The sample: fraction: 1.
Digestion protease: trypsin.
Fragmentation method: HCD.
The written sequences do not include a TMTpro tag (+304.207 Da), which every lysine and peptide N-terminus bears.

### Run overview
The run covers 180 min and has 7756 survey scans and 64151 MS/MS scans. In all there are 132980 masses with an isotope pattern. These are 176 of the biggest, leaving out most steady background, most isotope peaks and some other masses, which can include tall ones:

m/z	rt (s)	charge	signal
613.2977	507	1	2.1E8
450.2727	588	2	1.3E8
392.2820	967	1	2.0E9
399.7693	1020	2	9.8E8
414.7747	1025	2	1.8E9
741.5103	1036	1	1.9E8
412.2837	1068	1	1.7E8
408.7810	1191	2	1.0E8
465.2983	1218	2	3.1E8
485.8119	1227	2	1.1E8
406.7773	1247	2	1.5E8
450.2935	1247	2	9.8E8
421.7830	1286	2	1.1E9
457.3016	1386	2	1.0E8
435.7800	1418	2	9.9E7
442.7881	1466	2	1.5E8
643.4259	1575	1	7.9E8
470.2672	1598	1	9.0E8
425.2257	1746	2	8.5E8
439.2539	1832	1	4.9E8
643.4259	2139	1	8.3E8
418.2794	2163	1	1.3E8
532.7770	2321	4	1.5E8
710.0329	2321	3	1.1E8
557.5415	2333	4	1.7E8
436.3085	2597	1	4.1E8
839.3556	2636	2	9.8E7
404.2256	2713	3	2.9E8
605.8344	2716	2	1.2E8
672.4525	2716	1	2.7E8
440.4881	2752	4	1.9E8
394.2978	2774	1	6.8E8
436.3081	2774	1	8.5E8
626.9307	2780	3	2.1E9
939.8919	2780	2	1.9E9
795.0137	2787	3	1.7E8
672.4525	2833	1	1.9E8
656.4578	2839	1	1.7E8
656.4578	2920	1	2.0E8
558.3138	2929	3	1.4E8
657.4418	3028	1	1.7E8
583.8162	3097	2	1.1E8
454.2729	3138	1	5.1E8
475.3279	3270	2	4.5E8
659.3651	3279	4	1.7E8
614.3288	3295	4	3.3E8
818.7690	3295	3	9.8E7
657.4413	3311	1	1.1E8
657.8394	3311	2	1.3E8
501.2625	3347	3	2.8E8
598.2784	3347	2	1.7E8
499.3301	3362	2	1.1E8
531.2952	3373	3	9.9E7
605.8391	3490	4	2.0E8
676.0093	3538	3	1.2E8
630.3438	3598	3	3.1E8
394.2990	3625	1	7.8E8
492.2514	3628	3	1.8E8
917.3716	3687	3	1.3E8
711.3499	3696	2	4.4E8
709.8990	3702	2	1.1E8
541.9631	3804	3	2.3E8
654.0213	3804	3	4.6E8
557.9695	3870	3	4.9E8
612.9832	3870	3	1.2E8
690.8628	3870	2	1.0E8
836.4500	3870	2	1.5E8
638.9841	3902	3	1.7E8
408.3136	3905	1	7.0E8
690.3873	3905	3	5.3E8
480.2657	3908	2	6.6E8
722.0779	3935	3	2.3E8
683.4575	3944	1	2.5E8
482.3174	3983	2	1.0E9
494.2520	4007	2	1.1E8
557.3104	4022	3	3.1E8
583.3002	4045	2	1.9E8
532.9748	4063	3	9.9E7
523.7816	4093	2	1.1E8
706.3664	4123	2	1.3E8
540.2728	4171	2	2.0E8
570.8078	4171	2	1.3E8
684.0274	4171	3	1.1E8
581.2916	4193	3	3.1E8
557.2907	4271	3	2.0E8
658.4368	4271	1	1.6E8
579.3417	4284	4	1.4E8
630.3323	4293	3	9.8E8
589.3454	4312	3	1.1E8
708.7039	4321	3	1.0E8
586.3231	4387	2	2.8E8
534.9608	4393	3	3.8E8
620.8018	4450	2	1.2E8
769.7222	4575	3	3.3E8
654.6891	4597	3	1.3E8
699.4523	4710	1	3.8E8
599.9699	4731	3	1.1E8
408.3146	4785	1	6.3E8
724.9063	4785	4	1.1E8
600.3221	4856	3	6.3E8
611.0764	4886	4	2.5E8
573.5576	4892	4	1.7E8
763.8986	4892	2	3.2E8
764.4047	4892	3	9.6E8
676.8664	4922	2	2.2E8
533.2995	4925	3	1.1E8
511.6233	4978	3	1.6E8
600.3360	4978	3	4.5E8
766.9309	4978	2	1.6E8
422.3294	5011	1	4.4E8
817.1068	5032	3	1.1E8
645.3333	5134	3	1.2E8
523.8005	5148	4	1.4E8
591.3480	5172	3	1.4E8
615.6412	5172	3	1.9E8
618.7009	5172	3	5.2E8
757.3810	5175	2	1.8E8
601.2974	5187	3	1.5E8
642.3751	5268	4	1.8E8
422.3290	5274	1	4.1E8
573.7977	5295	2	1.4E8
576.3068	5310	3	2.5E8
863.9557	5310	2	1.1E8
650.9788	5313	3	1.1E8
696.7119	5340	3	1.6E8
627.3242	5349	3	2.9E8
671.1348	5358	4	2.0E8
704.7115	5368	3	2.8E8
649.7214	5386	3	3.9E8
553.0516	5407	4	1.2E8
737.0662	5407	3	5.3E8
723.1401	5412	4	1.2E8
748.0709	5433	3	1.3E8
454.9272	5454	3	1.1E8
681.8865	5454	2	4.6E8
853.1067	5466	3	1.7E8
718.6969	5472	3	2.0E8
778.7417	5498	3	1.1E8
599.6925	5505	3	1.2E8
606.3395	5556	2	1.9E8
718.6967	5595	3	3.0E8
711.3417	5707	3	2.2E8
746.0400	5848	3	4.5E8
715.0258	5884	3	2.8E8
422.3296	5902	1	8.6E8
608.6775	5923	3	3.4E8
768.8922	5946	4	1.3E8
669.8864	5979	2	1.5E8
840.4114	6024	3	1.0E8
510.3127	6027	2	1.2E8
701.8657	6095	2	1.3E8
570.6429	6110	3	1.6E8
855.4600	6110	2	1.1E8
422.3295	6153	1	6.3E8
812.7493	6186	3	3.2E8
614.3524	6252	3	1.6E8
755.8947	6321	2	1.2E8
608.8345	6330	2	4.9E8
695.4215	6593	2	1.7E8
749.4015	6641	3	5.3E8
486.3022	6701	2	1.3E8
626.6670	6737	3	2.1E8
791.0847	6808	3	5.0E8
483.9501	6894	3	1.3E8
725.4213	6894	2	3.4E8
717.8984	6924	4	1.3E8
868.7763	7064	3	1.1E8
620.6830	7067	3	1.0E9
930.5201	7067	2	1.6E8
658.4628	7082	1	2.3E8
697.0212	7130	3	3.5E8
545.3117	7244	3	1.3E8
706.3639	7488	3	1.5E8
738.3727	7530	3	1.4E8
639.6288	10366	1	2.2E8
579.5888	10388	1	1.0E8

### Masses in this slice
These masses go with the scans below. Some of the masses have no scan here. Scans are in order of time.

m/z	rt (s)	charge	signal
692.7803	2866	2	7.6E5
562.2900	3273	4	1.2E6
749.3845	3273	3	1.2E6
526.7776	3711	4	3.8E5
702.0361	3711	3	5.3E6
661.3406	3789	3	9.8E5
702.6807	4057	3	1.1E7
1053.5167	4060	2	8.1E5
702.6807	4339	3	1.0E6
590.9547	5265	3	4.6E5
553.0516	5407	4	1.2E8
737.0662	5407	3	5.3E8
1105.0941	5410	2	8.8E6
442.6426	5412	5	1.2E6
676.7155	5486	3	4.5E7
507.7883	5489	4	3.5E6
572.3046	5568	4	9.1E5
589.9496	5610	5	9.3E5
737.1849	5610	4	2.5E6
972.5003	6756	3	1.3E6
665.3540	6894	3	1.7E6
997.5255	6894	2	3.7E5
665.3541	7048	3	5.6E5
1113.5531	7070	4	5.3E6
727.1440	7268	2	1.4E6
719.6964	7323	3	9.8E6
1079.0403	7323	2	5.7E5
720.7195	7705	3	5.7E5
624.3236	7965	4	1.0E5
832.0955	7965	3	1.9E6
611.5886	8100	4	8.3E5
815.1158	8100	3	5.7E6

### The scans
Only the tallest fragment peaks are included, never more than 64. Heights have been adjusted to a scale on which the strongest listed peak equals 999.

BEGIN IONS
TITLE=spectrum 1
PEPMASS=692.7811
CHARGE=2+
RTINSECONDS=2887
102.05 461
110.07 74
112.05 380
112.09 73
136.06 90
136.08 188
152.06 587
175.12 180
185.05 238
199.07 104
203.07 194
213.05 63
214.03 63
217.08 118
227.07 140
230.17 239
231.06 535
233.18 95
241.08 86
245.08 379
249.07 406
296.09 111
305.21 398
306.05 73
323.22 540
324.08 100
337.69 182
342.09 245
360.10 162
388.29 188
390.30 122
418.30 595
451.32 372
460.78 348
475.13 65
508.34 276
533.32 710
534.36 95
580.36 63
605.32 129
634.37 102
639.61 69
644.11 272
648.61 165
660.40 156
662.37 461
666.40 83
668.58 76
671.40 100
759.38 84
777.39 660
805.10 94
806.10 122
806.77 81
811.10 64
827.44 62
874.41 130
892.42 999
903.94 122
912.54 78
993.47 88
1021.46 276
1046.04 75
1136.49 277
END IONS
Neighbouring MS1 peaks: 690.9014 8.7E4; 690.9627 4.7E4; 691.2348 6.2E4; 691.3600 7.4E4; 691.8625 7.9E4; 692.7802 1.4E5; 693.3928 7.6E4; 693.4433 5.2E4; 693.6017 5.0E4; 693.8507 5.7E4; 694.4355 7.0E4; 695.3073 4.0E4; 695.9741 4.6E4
First choice: LDEDDEDDD (high, 99%)
Fragment matches:
892.42 b5
533.32 b2
777.39 b4
418.30 b1
231.06 y2-H2O
662.37 b3
102.05 E immonium
249.07 y2
305.21 whole tag
1136.49 b7
1021.46 b6
342.09 int DED-H2O
360.10 int DED
874.41 b5-H2O
390.30 a1
634.37 a3
993.47 a6
759.38 b4-H2O
475.13 y4-H2O

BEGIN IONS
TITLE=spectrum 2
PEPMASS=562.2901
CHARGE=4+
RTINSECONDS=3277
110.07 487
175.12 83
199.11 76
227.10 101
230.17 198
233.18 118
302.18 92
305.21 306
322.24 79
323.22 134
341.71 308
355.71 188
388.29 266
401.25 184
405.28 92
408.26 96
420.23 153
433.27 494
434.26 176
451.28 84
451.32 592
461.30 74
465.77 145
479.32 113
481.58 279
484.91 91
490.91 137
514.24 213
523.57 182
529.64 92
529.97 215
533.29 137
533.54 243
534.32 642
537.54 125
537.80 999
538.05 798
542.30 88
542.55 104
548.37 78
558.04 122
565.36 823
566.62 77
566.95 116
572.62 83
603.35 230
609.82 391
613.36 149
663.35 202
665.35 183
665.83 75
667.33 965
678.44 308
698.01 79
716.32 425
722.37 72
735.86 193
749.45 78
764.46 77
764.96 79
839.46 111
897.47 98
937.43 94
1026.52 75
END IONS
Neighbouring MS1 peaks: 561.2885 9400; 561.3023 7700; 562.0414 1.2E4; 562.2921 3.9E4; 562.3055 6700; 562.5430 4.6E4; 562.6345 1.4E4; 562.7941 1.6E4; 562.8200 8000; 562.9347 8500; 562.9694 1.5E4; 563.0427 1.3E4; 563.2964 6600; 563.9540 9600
First choice: RSLAS[+79.9663]QSSDDHLNK (fairly high, 85%); or RS[+79.9663]LASQSSDDHLNK (very low, 10%)
Fragment matches, assuming the first:
537.80 prec-H3PO4++++
667.33 b10-H3PO4++
565.36 y2
538.05 prec-H3PO4++++ iso1
451.32 y1
110.07 H immonium
716.32 b10++
609.82 b9-H3PO4++
678.44 y3
305.21 whole tag
735.86 b11-H3PO4++
401.25 b5-H3PO4++
523.57 b11+++
465.77 y5++
558.04 prec-NH3++++
408.26 y4++
665.83 y9-NH3++

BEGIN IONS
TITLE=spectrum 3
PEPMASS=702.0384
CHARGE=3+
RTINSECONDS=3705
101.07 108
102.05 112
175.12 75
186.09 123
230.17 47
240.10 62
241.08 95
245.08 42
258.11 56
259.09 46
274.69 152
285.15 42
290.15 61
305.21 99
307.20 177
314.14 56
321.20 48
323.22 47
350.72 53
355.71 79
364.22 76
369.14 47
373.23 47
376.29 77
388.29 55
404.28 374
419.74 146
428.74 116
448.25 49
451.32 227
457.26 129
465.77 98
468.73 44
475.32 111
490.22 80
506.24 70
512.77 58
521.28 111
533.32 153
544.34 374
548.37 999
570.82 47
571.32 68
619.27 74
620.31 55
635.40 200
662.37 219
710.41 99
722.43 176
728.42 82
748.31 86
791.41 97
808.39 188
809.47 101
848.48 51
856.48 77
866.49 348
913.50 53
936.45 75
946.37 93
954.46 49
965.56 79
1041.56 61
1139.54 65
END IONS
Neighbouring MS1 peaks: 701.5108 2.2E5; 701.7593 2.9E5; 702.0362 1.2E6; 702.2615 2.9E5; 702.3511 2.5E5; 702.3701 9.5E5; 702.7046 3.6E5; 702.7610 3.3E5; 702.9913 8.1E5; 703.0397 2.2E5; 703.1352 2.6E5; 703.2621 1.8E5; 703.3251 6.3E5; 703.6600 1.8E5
First choice: VAS[+79.9663]PSQGQVGSSSPK (high, 99%)
Fragment matches:
548.37 y2
404.28 b1
544.34 b3-H3PO4
866.49 y6
451.32 y1
635.40 y3
808.39 b5-H2O
722.43 y4
274.69 y2++
186.09 int QG
475.32 b2
101.07 Q immonium
809.47 y5
305.21 whole tag
728.42 b5-H3PO4
965.56 y7
376.29 a1
856.48 b6-H3PO4
936.45 b6-H2O
1139.54 b8
1041.56 b8-H3PO4
314.14 int QGQ
913.50 b7-H3PO4
848.48 y6-H2O
954.46 b6
285.15 int GQV

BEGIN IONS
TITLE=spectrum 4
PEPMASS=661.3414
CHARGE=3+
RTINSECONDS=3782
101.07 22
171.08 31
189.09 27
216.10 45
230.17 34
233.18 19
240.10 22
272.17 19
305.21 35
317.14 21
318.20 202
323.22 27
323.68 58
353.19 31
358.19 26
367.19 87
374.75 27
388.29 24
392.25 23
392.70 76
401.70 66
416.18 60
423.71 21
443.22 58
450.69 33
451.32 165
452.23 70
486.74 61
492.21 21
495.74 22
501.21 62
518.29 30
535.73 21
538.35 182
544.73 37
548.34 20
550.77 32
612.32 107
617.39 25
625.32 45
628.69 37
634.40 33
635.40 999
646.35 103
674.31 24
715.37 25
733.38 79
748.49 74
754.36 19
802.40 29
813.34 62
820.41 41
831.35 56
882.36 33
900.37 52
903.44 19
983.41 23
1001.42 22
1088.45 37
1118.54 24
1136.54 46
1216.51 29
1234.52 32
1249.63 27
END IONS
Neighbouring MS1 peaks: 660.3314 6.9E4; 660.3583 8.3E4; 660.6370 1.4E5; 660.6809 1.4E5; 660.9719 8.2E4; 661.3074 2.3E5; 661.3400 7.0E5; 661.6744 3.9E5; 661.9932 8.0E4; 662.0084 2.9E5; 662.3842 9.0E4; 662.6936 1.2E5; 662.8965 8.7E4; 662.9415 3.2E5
First choice: SGS[+79.9663]QSSTSQLPSK (fairly high, 95%)
Fragment matches:
635.40 y3
318.20 y3++
538.35 y2
451.32 y1
646.35 b4-H3PO4
733.38 b5-H3PO4
748.49 y4
813.34 b5-H2O
831.35 b5
900.37 b6-H2O
1136.54 b9-H3PO4
216.10 int QS
820.41 b6-H3PO4
1088.45 b8-H2O
305.21 whole tag
1234.52 b9
171.08 int ST-H2O
518.29 b3-H3PO4
1216.51 b9-H2O
374.75 y4++
1249.63 b10-H3PO4
189.09 int ST
617.39 y3-H2O
392.25 b1
1001.42 b7-H2O
101.07 Q immonium
317.14 int TSQ

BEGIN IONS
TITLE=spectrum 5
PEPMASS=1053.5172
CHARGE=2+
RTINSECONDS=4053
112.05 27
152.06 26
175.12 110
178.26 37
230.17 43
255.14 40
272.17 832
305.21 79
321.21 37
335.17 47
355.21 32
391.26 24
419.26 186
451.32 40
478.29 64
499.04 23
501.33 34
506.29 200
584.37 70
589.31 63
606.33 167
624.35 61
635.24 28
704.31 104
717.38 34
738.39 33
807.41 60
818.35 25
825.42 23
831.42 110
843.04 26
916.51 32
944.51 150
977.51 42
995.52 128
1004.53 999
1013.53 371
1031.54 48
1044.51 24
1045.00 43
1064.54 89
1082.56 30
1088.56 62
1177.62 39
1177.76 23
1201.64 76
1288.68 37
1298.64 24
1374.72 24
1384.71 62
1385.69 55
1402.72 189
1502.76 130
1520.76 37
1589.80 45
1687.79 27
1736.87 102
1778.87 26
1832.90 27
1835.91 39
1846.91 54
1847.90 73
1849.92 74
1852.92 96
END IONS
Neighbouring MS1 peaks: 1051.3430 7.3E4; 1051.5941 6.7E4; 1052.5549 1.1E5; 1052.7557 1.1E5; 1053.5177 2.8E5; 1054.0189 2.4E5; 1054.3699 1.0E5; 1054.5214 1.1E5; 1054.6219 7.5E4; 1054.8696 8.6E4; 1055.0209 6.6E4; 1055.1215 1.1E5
First choice: NSPNNISGISNPPGT[+79.9663]PR (high, 99%)
Fragment matches:
1004.53 prec-H3PO4++
272.17 y2
1013.53 b7-H2O
506.29 b2
1402.72 b11
419.26 b1
606.33 y6-H3PO4
944.51 b6
1502.76 y15-H3PO4
175.12 y1
831.42 b5
704.31 y6
1736.87 b15-H3PO4
1064.54 y11-H3PO4
305.21 whole tag
1201.64 b9
478.29 a2
1088.56 b8
1384.71 b11-H2O
807.41 y8-H3PO4
1385.69 b11-NH3
1031.54 b7
1589.80 y16-H3PO4
1045.00 prec-NH3++
977.51 y10-H3PO4
255.14 y2-NH3
1177.62 y12-H3PO4
1288.68 b10
717.38 b4
916.51 a6
355.21 y3-H3PO4
818.35 y7
1044.51 prec-H2O++
391.26 a1
1374.72 a11

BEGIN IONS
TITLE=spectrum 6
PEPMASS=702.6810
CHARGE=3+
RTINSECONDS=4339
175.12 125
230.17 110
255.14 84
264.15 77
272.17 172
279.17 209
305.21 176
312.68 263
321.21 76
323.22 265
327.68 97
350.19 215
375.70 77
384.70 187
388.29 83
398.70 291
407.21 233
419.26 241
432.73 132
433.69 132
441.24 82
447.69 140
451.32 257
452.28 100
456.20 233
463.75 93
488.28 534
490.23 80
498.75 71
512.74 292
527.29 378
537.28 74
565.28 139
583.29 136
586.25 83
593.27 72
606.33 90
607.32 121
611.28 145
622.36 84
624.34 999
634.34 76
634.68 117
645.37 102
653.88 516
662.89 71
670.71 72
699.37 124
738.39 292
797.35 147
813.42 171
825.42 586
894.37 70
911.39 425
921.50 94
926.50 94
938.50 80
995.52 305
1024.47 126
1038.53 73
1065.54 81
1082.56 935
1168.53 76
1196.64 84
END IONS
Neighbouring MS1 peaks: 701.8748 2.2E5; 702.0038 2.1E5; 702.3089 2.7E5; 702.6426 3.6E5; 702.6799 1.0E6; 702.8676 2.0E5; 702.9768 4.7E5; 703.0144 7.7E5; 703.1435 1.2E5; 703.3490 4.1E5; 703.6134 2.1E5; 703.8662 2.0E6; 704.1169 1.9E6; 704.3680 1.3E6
Same neutral mass as scan 5, in a different charge state, but 5 min later. A modification may sit on another residue here, which would move the fragments between the two sites. Recurring here: that scan's b1, y1 and y2.
First choice: NS[+79.9663]PNNISGISNPPGTPR (high, 99%)
Fragment matches:
624.34 y6
1082.56 y11
825.42 y8
488.28 b2-H3PO4
911.39 b5
527.29 y5
995.52 y10
738.39 y7
312.68 y6++
419.26 b1
305.21 whole tag
272.17 y2
813.42 b5-H3PO4
797.35 b4
1024.47 b6
175.12 y1
699.37 b4-H3PO4
607.32 y6-NH3
926.50 b6-H3PO4
606.33 y6-H2O
255.14 y2-NH3
586.25 b2
938.50 y9
264.15 y5++
1168.53 b8
894.37 b5-NH3

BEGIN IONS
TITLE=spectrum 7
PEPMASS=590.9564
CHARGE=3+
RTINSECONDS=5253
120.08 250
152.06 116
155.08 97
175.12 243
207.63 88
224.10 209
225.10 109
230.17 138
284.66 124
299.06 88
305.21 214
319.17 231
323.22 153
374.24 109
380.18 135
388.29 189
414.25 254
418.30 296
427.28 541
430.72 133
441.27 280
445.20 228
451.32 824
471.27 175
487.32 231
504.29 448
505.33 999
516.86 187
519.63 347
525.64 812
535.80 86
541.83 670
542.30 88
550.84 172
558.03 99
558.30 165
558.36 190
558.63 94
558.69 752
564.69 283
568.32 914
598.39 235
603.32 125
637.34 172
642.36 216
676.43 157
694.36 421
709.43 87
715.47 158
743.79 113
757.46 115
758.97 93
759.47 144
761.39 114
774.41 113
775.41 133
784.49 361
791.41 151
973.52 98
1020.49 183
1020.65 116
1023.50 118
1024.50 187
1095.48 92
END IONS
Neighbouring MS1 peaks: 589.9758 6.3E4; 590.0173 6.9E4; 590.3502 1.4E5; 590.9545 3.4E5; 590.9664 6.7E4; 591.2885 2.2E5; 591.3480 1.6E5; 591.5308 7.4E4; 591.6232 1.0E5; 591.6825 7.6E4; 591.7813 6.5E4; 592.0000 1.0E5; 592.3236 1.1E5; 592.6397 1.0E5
First choice: LSPLS[+79.9663]PGS[+79.9663]PGPAAR (high, 99%)
Fragment matches:
505.33 b2
568.32 y6
694.36 y8-H3PO4
784.49 b5-H3PO4
418.30 b1
414.25 y4
175.12 y1
319.17 y7-H3PO4++
487.32 b2-H2O
445.20 y9++
305.21 whole tag
471.27 y5
637.34 y7-H3PO4
715.47 b4
791.41 y9-H3PO4
284.66 y6++
207.63 y4++

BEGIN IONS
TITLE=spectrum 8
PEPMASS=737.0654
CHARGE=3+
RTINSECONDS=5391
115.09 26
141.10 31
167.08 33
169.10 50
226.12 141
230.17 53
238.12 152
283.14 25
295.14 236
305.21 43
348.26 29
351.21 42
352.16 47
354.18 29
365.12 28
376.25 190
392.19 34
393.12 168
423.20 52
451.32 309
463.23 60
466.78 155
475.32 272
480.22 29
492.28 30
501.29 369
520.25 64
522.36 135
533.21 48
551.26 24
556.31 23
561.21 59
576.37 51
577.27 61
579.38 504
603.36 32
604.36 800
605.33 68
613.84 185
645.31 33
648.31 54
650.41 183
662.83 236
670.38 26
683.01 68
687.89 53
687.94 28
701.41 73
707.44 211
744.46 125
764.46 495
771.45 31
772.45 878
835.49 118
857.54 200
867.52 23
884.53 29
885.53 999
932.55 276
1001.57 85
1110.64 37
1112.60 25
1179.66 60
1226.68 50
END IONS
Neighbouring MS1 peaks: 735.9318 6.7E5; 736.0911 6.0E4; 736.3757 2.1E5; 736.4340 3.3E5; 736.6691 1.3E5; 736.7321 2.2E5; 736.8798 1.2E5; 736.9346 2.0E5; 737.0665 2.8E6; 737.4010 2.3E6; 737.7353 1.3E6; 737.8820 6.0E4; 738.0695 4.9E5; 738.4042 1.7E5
First choice: AVEPALPQS[+79.9663]PAGGAGAK (high, 99%)
Fragment matches:
885.53 b6
772.45 b5
604.36 b3
579.38 y3
764.46 y6
501.29 y9-H3PO4++
451.32 y1
932.55 y8
475.32 b2
662.83 y11++
707.44 y5
857.54 a6
376.25 b1
613.84 y11-H3PO4++
650.41 y4
393.12 int PQS[+79.9663]
466.78 y8++
226.12 int PQ
522.36 y2
744.46 a5
835.49 y7
1001.57 y9-H3PO4
701.41 b4
1179.66 b9-H3PO4
561.21 int PQS[+79.9663]PA
576.37 a3
169.10 int PA
1226.68 y11-H3PO4
305.21 whole tag
1110.64 b8
141.10 int PA-CO
354.18 int PAGGA
348.26 a1
670.38 y12-H3PO4++
283.14 int PAGG
867.52 b6-H2O

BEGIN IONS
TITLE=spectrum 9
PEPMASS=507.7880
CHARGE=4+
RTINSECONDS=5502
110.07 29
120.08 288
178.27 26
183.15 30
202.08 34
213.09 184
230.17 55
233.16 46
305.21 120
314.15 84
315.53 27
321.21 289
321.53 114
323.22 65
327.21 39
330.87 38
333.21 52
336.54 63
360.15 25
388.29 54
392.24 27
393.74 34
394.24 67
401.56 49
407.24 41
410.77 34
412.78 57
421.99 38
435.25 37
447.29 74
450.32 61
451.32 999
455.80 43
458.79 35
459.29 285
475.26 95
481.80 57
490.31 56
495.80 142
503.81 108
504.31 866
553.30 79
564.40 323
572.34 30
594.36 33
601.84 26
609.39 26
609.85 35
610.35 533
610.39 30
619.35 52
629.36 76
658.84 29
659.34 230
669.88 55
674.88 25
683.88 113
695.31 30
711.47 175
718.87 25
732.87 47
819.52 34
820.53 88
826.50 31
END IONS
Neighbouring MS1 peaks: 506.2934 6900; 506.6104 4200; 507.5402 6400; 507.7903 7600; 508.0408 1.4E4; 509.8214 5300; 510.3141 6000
First choice: SKS[+79.9663]NPDFLK (high, 98%)
Fragment matches:
451.32 y1
504.31 b4-H3PO4++
610.35 b6-H3PO4++
564.40 y2
120.08 F immonium
659.34 b6++
213.09 int PD
711.47 y3
305.21 whole tag
683.88 b7-H3PO4++
553.30 b4++
447.29 b3-H3PO4++
412.78 b2++
732.87 b7++
826.50 y4
392.24 b1
360.15 int PDF

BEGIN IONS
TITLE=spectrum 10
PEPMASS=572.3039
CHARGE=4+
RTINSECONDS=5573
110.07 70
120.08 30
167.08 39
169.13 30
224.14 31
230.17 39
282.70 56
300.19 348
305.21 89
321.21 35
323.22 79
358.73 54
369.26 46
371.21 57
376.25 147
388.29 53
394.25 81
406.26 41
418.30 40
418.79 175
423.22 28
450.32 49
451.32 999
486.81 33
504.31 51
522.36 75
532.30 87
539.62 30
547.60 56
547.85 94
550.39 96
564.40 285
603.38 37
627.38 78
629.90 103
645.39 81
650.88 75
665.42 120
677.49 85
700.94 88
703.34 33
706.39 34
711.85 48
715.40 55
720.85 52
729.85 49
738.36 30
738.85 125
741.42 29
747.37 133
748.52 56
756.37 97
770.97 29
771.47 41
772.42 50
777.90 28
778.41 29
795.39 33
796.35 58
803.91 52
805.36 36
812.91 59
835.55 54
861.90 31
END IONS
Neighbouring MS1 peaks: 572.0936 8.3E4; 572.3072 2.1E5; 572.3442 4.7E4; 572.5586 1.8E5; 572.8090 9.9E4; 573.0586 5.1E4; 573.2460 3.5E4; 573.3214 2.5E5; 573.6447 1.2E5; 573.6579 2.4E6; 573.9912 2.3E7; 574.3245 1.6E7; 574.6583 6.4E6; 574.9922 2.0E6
First choice: ASS[+79.9663]LNENVDHSALLK (low, 55%); or AS[+79.9663]SLNENVDHSALLK (low, 40%)
Fragment matches, assuming the first:
451.32 y1
564.40 y2
376.25 b1
756.37 b12-H3PO4++
305.21 whole tag
532.30 b3-H3PO4
677.49 y3
645.39 b4-H3PO4
650.88 y9++
110.07 H immonium
812.91 b13-H3PO4++
796.35 b12-H2O++
282.70 y2++
748.52 y4
715.40 y10++
835.55 y5
720.85 b11-H3PO4++
772.42 y11++
805.36 b12++
706.39 y10-H2O++
486.81 y6++
861.90 b13++

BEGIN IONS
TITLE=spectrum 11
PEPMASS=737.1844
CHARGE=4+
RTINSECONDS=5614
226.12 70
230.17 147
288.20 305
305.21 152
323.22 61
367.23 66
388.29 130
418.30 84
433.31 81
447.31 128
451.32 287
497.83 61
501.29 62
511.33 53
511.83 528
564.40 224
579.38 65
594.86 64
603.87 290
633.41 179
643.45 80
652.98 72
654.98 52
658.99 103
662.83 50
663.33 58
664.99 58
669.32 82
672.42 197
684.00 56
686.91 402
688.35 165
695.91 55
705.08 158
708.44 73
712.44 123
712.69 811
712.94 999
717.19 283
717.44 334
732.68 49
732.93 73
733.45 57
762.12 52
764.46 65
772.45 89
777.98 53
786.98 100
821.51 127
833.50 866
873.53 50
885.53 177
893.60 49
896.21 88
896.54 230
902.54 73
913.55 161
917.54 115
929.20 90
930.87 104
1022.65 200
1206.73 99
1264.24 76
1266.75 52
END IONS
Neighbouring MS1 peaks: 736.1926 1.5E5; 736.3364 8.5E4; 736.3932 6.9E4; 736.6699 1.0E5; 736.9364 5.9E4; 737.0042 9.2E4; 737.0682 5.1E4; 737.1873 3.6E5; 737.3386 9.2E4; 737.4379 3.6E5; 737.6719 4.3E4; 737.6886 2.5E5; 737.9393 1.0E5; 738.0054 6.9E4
First choice: KGVEPSPS[+79.9663]PIKPGDIK (fairly high, 95%)
Fragment matches:
712.94 prec-H3PO4++++ iso1
833.50 y5
712.69 prec-H3PO4++++
511.83 b4++
686.91 b8-H3PO4++
603.87 b6++
451.32 y1
564.40 y2
1022.65 b4
633.41 y6++
913.55 y12-H3PO4++
705.08 b11+++
305.21 whole tag
447.31 b3++
821.51 y10-H3PO4++
1206.73 b6
433.31 y1-H2O
643.45 int PIK
732.93 prec-NH3++++
594.86 b6-H2O++
893.60 b3
732.68 prec-H2O++++

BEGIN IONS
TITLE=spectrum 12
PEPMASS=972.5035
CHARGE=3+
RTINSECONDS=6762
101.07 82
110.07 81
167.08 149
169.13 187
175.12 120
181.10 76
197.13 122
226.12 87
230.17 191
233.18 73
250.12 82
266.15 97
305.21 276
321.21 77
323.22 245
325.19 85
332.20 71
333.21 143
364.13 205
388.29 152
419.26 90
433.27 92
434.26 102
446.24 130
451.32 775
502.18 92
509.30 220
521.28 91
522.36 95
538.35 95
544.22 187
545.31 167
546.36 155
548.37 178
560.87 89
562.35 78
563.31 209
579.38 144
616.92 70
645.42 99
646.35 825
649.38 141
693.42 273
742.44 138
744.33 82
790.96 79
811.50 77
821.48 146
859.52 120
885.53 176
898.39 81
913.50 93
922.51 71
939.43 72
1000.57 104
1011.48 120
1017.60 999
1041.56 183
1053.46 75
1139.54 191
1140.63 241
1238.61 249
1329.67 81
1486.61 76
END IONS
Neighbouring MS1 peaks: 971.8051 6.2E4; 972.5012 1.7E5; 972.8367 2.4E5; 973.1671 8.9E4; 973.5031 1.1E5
First choice: NSGT[+79.9663]PGLQVPVS[+79.9663]PTVPVQNQK (medium, 75%); or NS[+79.9663]GTPGLQVPVS[+79.9663]PTVPVQNQK (very low, 15%); or NSGT[+79.9663]PGLQVPVSPT[+79.9663]VPVQNQK (very low, 5%)
Fragment matches, assuming the first:
1017.60 y6
646.35 b4-H3PO4
451.32 y1
305.21 whole tag
693.42 y3
1238.61 b9
1140.63 b9-H3PO4
509.30 y6++
563.31 b3
364.13 int PVS[+79.9663]
1139.54 b8
169.13 int VP-CO
1041.56 b8-H3PO4
821.48 y4
579.38 y2
197.13 int VP
1011.48 b7
1000.57 y6-NH3
913.50 b7-H3PO4
419.26 b1
325.19 int QVP
101.07 Q immonium
744.33 b4
898.39 b6
562.35 y2-NH3

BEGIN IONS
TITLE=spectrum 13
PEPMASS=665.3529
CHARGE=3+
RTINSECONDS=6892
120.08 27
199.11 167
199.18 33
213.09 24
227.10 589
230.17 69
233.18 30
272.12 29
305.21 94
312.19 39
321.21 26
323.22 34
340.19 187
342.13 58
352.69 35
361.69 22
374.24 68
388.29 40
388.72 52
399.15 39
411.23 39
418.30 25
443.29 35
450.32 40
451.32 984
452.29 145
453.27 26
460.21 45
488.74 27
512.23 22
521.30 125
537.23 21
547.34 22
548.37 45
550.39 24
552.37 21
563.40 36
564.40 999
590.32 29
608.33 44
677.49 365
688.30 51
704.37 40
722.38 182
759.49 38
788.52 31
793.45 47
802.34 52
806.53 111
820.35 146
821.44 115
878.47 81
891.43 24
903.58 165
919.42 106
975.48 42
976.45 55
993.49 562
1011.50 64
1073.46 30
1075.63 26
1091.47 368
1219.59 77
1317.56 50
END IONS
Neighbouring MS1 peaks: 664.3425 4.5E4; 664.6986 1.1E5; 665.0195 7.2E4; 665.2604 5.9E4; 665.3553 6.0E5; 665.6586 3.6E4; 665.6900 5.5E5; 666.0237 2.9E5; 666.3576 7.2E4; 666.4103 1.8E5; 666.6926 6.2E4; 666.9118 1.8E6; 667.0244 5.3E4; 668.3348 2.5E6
First choice: S[+79.9663]FSNVGDPEIIK (high, 98%)
Fragment matches:
564.40 y2
451.32 y1
227.10 int PE
993.49 b7-H3PO4
1091.47 b7
677.49 y3
340.19 int PEI
722.38 b4-H3PO4
199.11 int PE-CO
903.58 y5
820.35 b4
452.29 y5++
521.30 b2-H3PO4
821.44 b5-H3PO4
806.53 y4
919.42 b5
305.21 whole tag
878.47 b6-H3PO4
1219.59 b9-H3PO4
342.13 int DPE
976.45 b6
802.34 b4-H2O
688.30 b3-H2O
1317.56 b9
608.33 b3-H3PO4
399.15 int GDPE
443.29 y5-H2O++
788.52 y4-H2O
1073.46 b7-H2O
272.12 int VGD
120.08 F immonium
1075.63 y7
453.27 int PEII
213.09 int DP
891.43 a5

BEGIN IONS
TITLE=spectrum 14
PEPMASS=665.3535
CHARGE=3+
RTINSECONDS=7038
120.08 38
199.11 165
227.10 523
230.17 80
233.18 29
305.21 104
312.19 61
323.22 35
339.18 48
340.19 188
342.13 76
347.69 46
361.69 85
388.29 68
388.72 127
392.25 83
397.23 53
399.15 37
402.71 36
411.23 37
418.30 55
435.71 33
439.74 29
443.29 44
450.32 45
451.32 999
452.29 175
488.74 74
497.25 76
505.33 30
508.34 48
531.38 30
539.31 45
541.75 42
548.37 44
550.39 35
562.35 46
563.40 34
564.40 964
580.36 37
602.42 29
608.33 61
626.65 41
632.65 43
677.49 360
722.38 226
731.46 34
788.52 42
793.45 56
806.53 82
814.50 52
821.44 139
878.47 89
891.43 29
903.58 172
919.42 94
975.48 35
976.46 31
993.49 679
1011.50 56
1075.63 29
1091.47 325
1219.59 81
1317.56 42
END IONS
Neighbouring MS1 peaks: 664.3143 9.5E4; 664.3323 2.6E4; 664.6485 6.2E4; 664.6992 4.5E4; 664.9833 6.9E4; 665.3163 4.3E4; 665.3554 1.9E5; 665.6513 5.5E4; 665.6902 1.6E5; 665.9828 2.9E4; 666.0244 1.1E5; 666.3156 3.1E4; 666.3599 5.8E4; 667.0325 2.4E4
Same precursor as scan 13, but 2 min later. A modification may sit on another residue here, which would move the fragments between the two sites. Shared peaks include scan 13's b9, y1, y2, y3, y4, y5, y5++ and y7.
First choice: SFS[+79.9663]NVGDPEIIK (high, 98%)
Fragment matches:
451.32 y1
564.40 y2
993.49 b7-H3PO4
227.10 int PE
677.49 y3
1091.47 b7
722.38 b4-H3PO4
340.19 int PEI
452.29 y5++
903.58 y5
199.11 int PE-CO
821.44 b5-H3PO4
305.21 whole tag
919.42 b5
878.47 b6-H3PO4
392.25 b1
806.53 y4
1219.59 b9-H3PO4
342.13 int DPE
608.33 b3-H3PO4
539.31 b2
443.29 y5-H2O++
1317.56 b9
788.52 y4-H2O
120.08 F immonium
399.15 int GDPE
1075.63 y7
891.43 a5

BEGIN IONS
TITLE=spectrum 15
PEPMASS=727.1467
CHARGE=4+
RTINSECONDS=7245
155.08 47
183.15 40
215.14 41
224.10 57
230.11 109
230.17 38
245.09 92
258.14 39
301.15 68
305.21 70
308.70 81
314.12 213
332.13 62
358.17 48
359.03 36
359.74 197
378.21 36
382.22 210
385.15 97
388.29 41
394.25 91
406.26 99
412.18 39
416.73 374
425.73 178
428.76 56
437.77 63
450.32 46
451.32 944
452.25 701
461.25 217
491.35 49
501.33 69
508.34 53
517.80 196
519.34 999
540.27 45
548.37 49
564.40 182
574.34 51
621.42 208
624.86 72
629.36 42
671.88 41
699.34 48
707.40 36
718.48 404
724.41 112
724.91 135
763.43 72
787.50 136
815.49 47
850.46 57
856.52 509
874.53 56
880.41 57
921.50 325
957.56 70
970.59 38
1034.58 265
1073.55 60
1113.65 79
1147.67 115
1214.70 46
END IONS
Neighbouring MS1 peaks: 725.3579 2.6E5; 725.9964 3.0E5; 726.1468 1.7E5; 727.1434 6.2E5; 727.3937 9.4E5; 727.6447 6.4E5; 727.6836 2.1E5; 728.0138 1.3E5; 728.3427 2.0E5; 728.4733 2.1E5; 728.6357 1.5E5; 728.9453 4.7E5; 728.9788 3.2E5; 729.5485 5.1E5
First choice: TIPM[+15.9949]SAIITQAGATGVTSS[+79.9663]PGIK (high, 99%)
Fragment matches:
519.34 b2
451.32 y1
718.48 y4
921.50 b6
1034.58 b7
314.12 int PM[+15.9949]S-H2O
621.42 y3
359.74 y4++
564.40 y2
787.50 y5-H3PO4
1147.67 b8
230.11 int TQ
406.26 b1
245.09 int PM[+15.9949]
394.25 y5-H3PO4++
763.43 b4
305.21 whole tag
501.33 b2-H2O
301.15 int TQA
437.77 y6-H3PO4++
332.13 int PM[+15.9949]S
1073.55 y7
850.46 b5
874.53 y6-H3PO4
491.35 a2
358.17 int TQAG
155.08 int PG
215.14 int IT
258.14 int TGV
970.59 b7-CH4SO

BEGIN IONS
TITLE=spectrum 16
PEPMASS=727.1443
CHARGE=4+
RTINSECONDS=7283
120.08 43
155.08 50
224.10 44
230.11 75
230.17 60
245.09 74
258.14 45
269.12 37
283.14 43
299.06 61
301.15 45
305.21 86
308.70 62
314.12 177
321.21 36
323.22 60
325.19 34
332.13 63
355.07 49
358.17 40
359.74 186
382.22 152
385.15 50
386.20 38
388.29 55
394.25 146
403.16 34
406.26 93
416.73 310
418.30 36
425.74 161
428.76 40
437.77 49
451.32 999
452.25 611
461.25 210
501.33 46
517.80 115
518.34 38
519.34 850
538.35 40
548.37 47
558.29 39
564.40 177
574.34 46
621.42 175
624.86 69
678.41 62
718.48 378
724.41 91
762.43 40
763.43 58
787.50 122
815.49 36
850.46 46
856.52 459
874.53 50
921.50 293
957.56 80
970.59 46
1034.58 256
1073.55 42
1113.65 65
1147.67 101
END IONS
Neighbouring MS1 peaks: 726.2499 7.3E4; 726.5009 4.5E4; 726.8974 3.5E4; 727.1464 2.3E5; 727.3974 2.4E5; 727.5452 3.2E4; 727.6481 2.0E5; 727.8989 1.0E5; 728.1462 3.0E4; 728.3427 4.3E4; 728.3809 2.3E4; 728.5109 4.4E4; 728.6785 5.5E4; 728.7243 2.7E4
Same precursor as scan 15. Recurring here: that scan's b7, b8, y1, y2, y3, y4, y4++ and y7.
First choice: TIPM[+15.9949]SAIITQAGATGVTSS[+79.9663]PGIK (high, 99%)
Fragment matches:
451.32 y1
519.34 b2
718.48 y4
921.50 b6
1034.58 b7
359.74 y4++
564.40 y2
314.12 int PM[+15.9949]S-H2O
621.42 y3
394.25 y5-H3PO4++
787.50 y5-H3PO4
1147.67 b8
406.26 b1
305.21 whole tag
230.11 int TQ
245.09 int PM[+15.9949]
332.13 int PM[+15.9949]S
763.43 b4
874.53 y6-H3PO4
155.08 int PG
437.77 y6-H3PO4++
970.59 b7-CH4SO
501.33 b2-H2O
850.46 b5
258.14 int TGV
301.15 int TQA
283.14 int TQA-H2O
1073.55 y7
358.17 int TQAG
403.16 int PM[+15.9949]SA

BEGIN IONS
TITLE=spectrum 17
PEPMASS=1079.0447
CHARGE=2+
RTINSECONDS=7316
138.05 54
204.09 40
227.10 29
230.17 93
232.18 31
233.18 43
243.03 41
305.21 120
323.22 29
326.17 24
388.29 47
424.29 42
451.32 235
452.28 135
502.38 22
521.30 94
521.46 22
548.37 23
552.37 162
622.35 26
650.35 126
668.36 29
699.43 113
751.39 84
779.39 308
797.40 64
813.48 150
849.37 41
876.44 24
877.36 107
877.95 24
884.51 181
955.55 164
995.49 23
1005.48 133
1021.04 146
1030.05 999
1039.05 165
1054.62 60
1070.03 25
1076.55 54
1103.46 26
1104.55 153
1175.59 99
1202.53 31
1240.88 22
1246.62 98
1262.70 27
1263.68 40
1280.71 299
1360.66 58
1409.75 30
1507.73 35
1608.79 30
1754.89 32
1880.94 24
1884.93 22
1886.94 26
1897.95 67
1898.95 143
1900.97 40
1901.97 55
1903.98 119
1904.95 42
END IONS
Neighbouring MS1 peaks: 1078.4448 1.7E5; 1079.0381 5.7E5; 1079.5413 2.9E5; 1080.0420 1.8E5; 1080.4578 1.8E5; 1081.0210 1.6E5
First choice: FS[+79.9663]EEPEVAANFTK (high, 99%)
Fragment matches:
1030.05 prec-H3PO4++
779.39 b4-H3PO4
1280.71 y9
451.32 y1
884.51 y5
955.55 y6
552.37 y2
1104.55 b7-H3PO4
813.48 y4
452.28 b1
1005.48 b6-H3PO4
650.35 b3-H3PO4
305.21 whole tag
699.43 y3
877.36 b4
1175.59 b8-H3PO4
1246.62 b9-H3PO4
521.30 b2-H3PO4
1054.62 y7
1360.66 b10-H3PO4
424.29 a1
849.37 a4
1263.68 y9-NH3
1507.73 b11-H3PO4
1202.53 b7
1409.75 y10
1608.79 b12-H3PO4
227.10 int EP
1262.70 y9-H2O
1103.46 b6
1070.03 prec-H2O++
326.17 int PEV
876.44 b5-H3PO4

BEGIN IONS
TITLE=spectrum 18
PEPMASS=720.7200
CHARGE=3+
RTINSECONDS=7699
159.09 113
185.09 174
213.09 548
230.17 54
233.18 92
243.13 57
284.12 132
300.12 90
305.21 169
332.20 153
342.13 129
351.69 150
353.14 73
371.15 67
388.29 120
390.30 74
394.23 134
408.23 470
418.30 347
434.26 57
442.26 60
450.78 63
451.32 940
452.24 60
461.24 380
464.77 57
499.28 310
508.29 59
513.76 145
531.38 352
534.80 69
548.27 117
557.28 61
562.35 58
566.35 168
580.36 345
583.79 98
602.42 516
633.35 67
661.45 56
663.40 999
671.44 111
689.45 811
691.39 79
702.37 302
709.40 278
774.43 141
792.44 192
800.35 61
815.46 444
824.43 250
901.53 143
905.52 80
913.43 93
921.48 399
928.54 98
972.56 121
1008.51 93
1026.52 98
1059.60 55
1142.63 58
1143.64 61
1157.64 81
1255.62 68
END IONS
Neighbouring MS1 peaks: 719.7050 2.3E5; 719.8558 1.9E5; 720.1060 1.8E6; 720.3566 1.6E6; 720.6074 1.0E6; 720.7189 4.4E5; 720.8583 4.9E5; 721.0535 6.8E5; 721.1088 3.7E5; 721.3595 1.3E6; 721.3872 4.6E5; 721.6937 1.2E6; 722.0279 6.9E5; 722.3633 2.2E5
First choice: EAQS[+79.9663]LISAAIEPDK (high, 99%)
Fragment matches:
663.40 y3
451.32 y1
815.46 b5-H3PO4
702.37 b4-H3PO4
792.44 y4
305.21 whole tag
566.35 y2
332.20 y3++
774.43 y4-H2O
342.13 int EPD
928.54 b6-H3PO4
1026.52 b6
913.43 b5
1008.51 b6-H2O
1157.64 b9-H3PO4
905.52 y5
1255.62 b9
633.35 b3
800.35 b4
434.26 b1

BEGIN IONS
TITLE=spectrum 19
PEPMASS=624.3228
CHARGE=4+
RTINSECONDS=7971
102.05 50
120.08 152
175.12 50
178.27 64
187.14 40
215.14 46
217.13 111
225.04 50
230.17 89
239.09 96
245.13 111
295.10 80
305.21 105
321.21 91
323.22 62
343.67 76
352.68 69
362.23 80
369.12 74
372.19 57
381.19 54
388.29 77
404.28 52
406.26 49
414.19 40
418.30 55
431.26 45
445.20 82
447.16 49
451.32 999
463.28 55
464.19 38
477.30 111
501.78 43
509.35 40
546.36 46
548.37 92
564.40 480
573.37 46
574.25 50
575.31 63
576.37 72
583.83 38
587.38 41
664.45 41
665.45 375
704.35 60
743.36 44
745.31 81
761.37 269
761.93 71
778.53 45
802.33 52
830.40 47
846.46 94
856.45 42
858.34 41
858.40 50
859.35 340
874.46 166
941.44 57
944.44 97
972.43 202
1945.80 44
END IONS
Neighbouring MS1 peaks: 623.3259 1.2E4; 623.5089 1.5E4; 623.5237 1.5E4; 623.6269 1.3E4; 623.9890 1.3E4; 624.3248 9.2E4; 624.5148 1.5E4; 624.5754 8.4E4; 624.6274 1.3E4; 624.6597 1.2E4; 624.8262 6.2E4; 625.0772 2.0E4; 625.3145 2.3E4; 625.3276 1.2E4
First choice: GS[+79.9663]SGEGLPFAEEGNLTIK (medium, 70%); or GSS[+79.9663]GEGLPFAEEGNLTIK (very low, 30%)
Fragment matches, assuming the first:
451.32 y1
564.40 y2
665.45 y3
859.35 b6
761.37 b6-H3PO4
972.43 b7
874.46 b7-H3PO4
120.08 F immonium
217.13 int PF-CO
245.13 int PF
305.21 whole tag
944.44 a7
445.20 int PFAE
362.23 b1
761.93 y11++
575.31 b4-H3PO4
704.35 b5-H3PO4
802.33 b5
102.05 E immonium
574.25 int PFAEE
215.14 int LT
778.53 y4
431.26 b2-H3PO4
414.19 int EGNL
187.14 int LT-CO

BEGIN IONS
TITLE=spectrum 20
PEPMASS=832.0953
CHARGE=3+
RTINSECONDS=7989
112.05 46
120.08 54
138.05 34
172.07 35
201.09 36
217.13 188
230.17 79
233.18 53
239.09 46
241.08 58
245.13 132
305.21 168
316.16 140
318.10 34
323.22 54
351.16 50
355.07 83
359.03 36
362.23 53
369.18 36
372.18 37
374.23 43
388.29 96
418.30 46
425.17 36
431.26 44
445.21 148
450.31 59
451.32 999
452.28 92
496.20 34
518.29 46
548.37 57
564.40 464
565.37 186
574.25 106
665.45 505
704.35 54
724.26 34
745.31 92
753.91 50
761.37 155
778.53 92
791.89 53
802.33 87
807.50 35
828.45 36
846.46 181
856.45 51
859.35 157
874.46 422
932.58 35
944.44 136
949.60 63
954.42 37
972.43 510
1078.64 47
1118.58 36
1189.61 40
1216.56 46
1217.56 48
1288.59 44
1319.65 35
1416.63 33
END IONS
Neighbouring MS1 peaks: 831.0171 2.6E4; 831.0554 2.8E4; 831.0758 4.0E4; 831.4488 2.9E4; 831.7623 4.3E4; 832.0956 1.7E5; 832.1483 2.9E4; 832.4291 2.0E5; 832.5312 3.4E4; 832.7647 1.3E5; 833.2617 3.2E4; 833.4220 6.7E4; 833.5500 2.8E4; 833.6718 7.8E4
First choice: GS[+79.9663]SGEGLPFAEEGNLTIK (medium, 70%); or GSS[+79.9663]GEGLPFAEEGNLTIK (very low, 30%)
Fragment matches, assuming the first:
451.32 y1
972.43 b7
665.45 y3
564.40 y2
874.46 b7-H3PO4
217.13 int PF-CO
305.21 whole tag
859.35 b6
761.37 b6-H3PO4
445.21 int PFAE
316.16 int PFA
944.44 a7
245.13 int PF
574.25 int PFAEE
778.53 y4
802.33 b5
949.60 y6
120.08 F immonium
704.35 b5-H3PO4
362.23 b1
1217.56 b9 iso1
1078.64 y7
1216.56 b9
518.29 b3-H3PO4
431.26 b2-H3PO4
1189.61 b10-H3PO4
954.42 b7-H2O
1118.58 b9-H3PO4
201.09 int AE
172.07 int GN
932.58 y6-NH3
1416.63 b11

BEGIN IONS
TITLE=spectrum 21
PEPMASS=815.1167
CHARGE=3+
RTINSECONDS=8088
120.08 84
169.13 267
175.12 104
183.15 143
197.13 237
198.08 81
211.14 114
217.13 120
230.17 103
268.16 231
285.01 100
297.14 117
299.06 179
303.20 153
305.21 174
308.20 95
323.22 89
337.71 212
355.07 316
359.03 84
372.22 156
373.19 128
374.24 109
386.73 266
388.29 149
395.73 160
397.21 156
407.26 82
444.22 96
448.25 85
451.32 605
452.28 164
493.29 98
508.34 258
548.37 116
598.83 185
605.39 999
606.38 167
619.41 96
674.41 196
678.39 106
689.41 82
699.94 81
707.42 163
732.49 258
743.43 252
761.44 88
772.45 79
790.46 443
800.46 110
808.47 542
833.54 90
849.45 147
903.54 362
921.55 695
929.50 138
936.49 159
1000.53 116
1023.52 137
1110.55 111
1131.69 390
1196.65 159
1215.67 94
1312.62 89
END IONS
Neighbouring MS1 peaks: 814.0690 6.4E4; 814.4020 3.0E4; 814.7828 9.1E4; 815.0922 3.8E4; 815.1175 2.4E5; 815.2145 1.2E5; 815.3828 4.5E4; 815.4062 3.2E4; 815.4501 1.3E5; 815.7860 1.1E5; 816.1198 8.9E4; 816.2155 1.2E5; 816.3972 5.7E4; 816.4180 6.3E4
First choice: STLTTLPLPVAEGSS[+79.9663]PGK (high, 98%)
Fragment matches:
605.39 y3
921.55 b6
451.32 y1
808.47 b5
790.46 b5-H2O
1131.69 b8
903.54 b6-H2O
169.13 int PV-CO
508.34 y2
197.13 int PV
268.16 int PVA
337.71 y4-H3PO4++
674.41 y4-H3PO4
305.21 whole tag
606.38 b3
707.42 b4
397.21 int PVAE
303.20 y3++
183.15 int LP-CO
211.14 int LP
493.29 b2
308.20 int PLP
761.44 y5-H3PO4
407.26 int PLPV
689.41 b4-H2O

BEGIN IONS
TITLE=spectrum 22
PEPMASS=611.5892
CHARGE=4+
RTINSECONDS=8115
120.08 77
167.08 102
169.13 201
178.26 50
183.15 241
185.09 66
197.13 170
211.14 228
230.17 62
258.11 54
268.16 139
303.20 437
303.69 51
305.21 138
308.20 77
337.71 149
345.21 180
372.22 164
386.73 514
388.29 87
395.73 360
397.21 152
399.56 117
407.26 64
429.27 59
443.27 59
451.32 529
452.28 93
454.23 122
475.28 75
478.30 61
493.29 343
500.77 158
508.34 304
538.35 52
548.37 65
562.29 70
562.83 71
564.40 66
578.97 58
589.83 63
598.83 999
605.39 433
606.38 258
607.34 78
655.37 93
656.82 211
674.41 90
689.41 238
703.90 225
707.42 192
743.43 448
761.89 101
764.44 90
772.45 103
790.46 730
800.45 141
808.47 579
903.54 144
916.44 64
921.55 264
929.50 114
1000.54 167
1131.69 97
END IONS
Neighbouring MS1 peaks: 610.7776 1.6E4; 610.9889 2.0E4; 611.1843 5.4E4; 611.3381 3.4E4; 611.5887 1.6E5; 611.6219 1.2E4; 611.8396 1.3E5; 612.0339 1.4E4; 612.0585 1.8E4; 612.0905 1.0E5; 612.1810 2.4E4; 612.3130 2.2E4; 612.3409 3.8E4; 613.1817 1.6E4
The same neutral mass as scan 21, at another charge and at about the same time. Recurring here: scan 21's b4, b5, b6, b8, y1, y2, y3 and y3++.
First choice: STLTTLPLPVAEGSS[+79.9663]PGK (high, 98%)
Fragment matches:
790.46 b5-H2O
808.47 b5
451.32 y1
303.20 y3++
605.39 y3
493.29 b2
508.34 y2
921.55 b6
606.38 b3
183.15 int LP-CO
689.41 b4-H2O
211.14 int LP
656.82 y10++
169.13 int PV-CO
707.42 b4
197.13 int PV
397.21 int PVAE
337.71 y4-H3PO4++
903.54 b6-H2O
268.16 int PVA
305.21 whole tag
454.23 int PVAEG
761.89 y12++
1131.69 b8
674.41 y4-H3PO4
607.34 int PLPVAE
308.20 int PLP
475.28 b2-H2O
407.26 int PLPV
916.44 y6
478.30 int PLPVA
429.27 int LTTL
258.11 int AEG

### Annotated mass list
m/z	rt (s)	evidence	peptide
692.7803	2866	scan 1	LDEDDEDDD
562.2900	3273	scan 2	RSLAS[+79.9663]QSSDDHLNK (site uncertain)
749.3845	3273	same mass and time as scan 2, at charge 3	RSLAS[+79.9663]QSSDDHLNK (site uncertain)
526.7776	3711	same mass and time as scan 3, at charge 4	VAS[+79.9663]PSQGQVGSSSPK
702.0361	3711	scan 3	VAS[+79.9663]PSQGQVGSSSPK
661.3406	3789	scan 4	SGS[+79.9663]QSSTSQLPSK
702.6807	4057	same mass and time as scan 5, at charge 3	NSPNNISGISNPPGT[+79.9663]PR
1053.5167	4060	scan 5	NSPNNISGISNPPGT[+79.9663]PR
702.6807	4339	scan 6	NS[+79.9663]PNNISGISNPPGTPR
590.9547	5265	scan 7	LSPLS[+79.9663]PGS[+79.9663]PGPAAR
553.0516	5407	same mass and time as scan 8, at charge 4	AVEPALPQS[+79.9663]PAGGAGAK
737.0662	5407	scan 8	AVEPALPQS[+79.9663]PAGGAGAK
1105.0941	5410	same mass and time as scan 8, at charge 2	AVEPALPQS[+79.9663]PAGGAGAK
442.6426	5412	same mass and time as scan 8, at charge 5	AVEPALPQS[+79.9663]PAGGAGAK
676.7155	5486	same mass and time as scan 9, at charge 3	SKS[+79.9663]NPDFLK
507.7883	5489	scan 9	SKS[+79.9663]NPDFLK
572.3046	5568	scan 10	ASS[+79.9663]LNENVDHSALLK (site uncertain)
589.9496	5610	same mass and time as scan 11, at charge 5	KGVEPSPS[+79.9663]PIKPGDIK
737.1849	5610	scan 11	KGVEPSPS[+79.9663]PIKPGDIK
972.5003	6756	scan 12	NSGT[+79.9663]PGLQVPVS[+79.9663]PTVPVQNQK (site uncertain)
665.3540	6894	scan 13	S[+79.9663]FSNVGDPEIIK
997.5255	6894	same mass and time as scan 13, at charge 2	S[+79.9663]FSNVGDPEIIK
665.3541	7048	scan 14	SFS[+79.9663]NVGDPEIIK
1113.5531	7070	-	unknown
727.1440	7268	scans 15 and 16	TIPM[+15.9949]SAIITQAGATGVTSS[+79.9663]PGIK
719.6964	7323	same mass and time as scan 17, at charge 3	FS[+79.9663]EEPEVAANFTK
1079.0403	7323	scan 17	FS[+79.9663]EEPEVAANFTK
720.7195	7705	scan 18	EAQS[+79.9663]LISAAIEPDK
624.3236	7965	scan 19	GS[+79.9663]SGEGLPFAEEGNLTIK (site uncertain)
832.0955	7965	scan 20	GS[+79.9663]SGEGLPFAEEGNLTIK (site uncertain)
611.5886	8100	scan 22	STLTTLPLPVAEGSS[+79.9663]PGK
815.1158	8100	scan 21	STLTTLPLPVAEGSS[+79.9663]PGK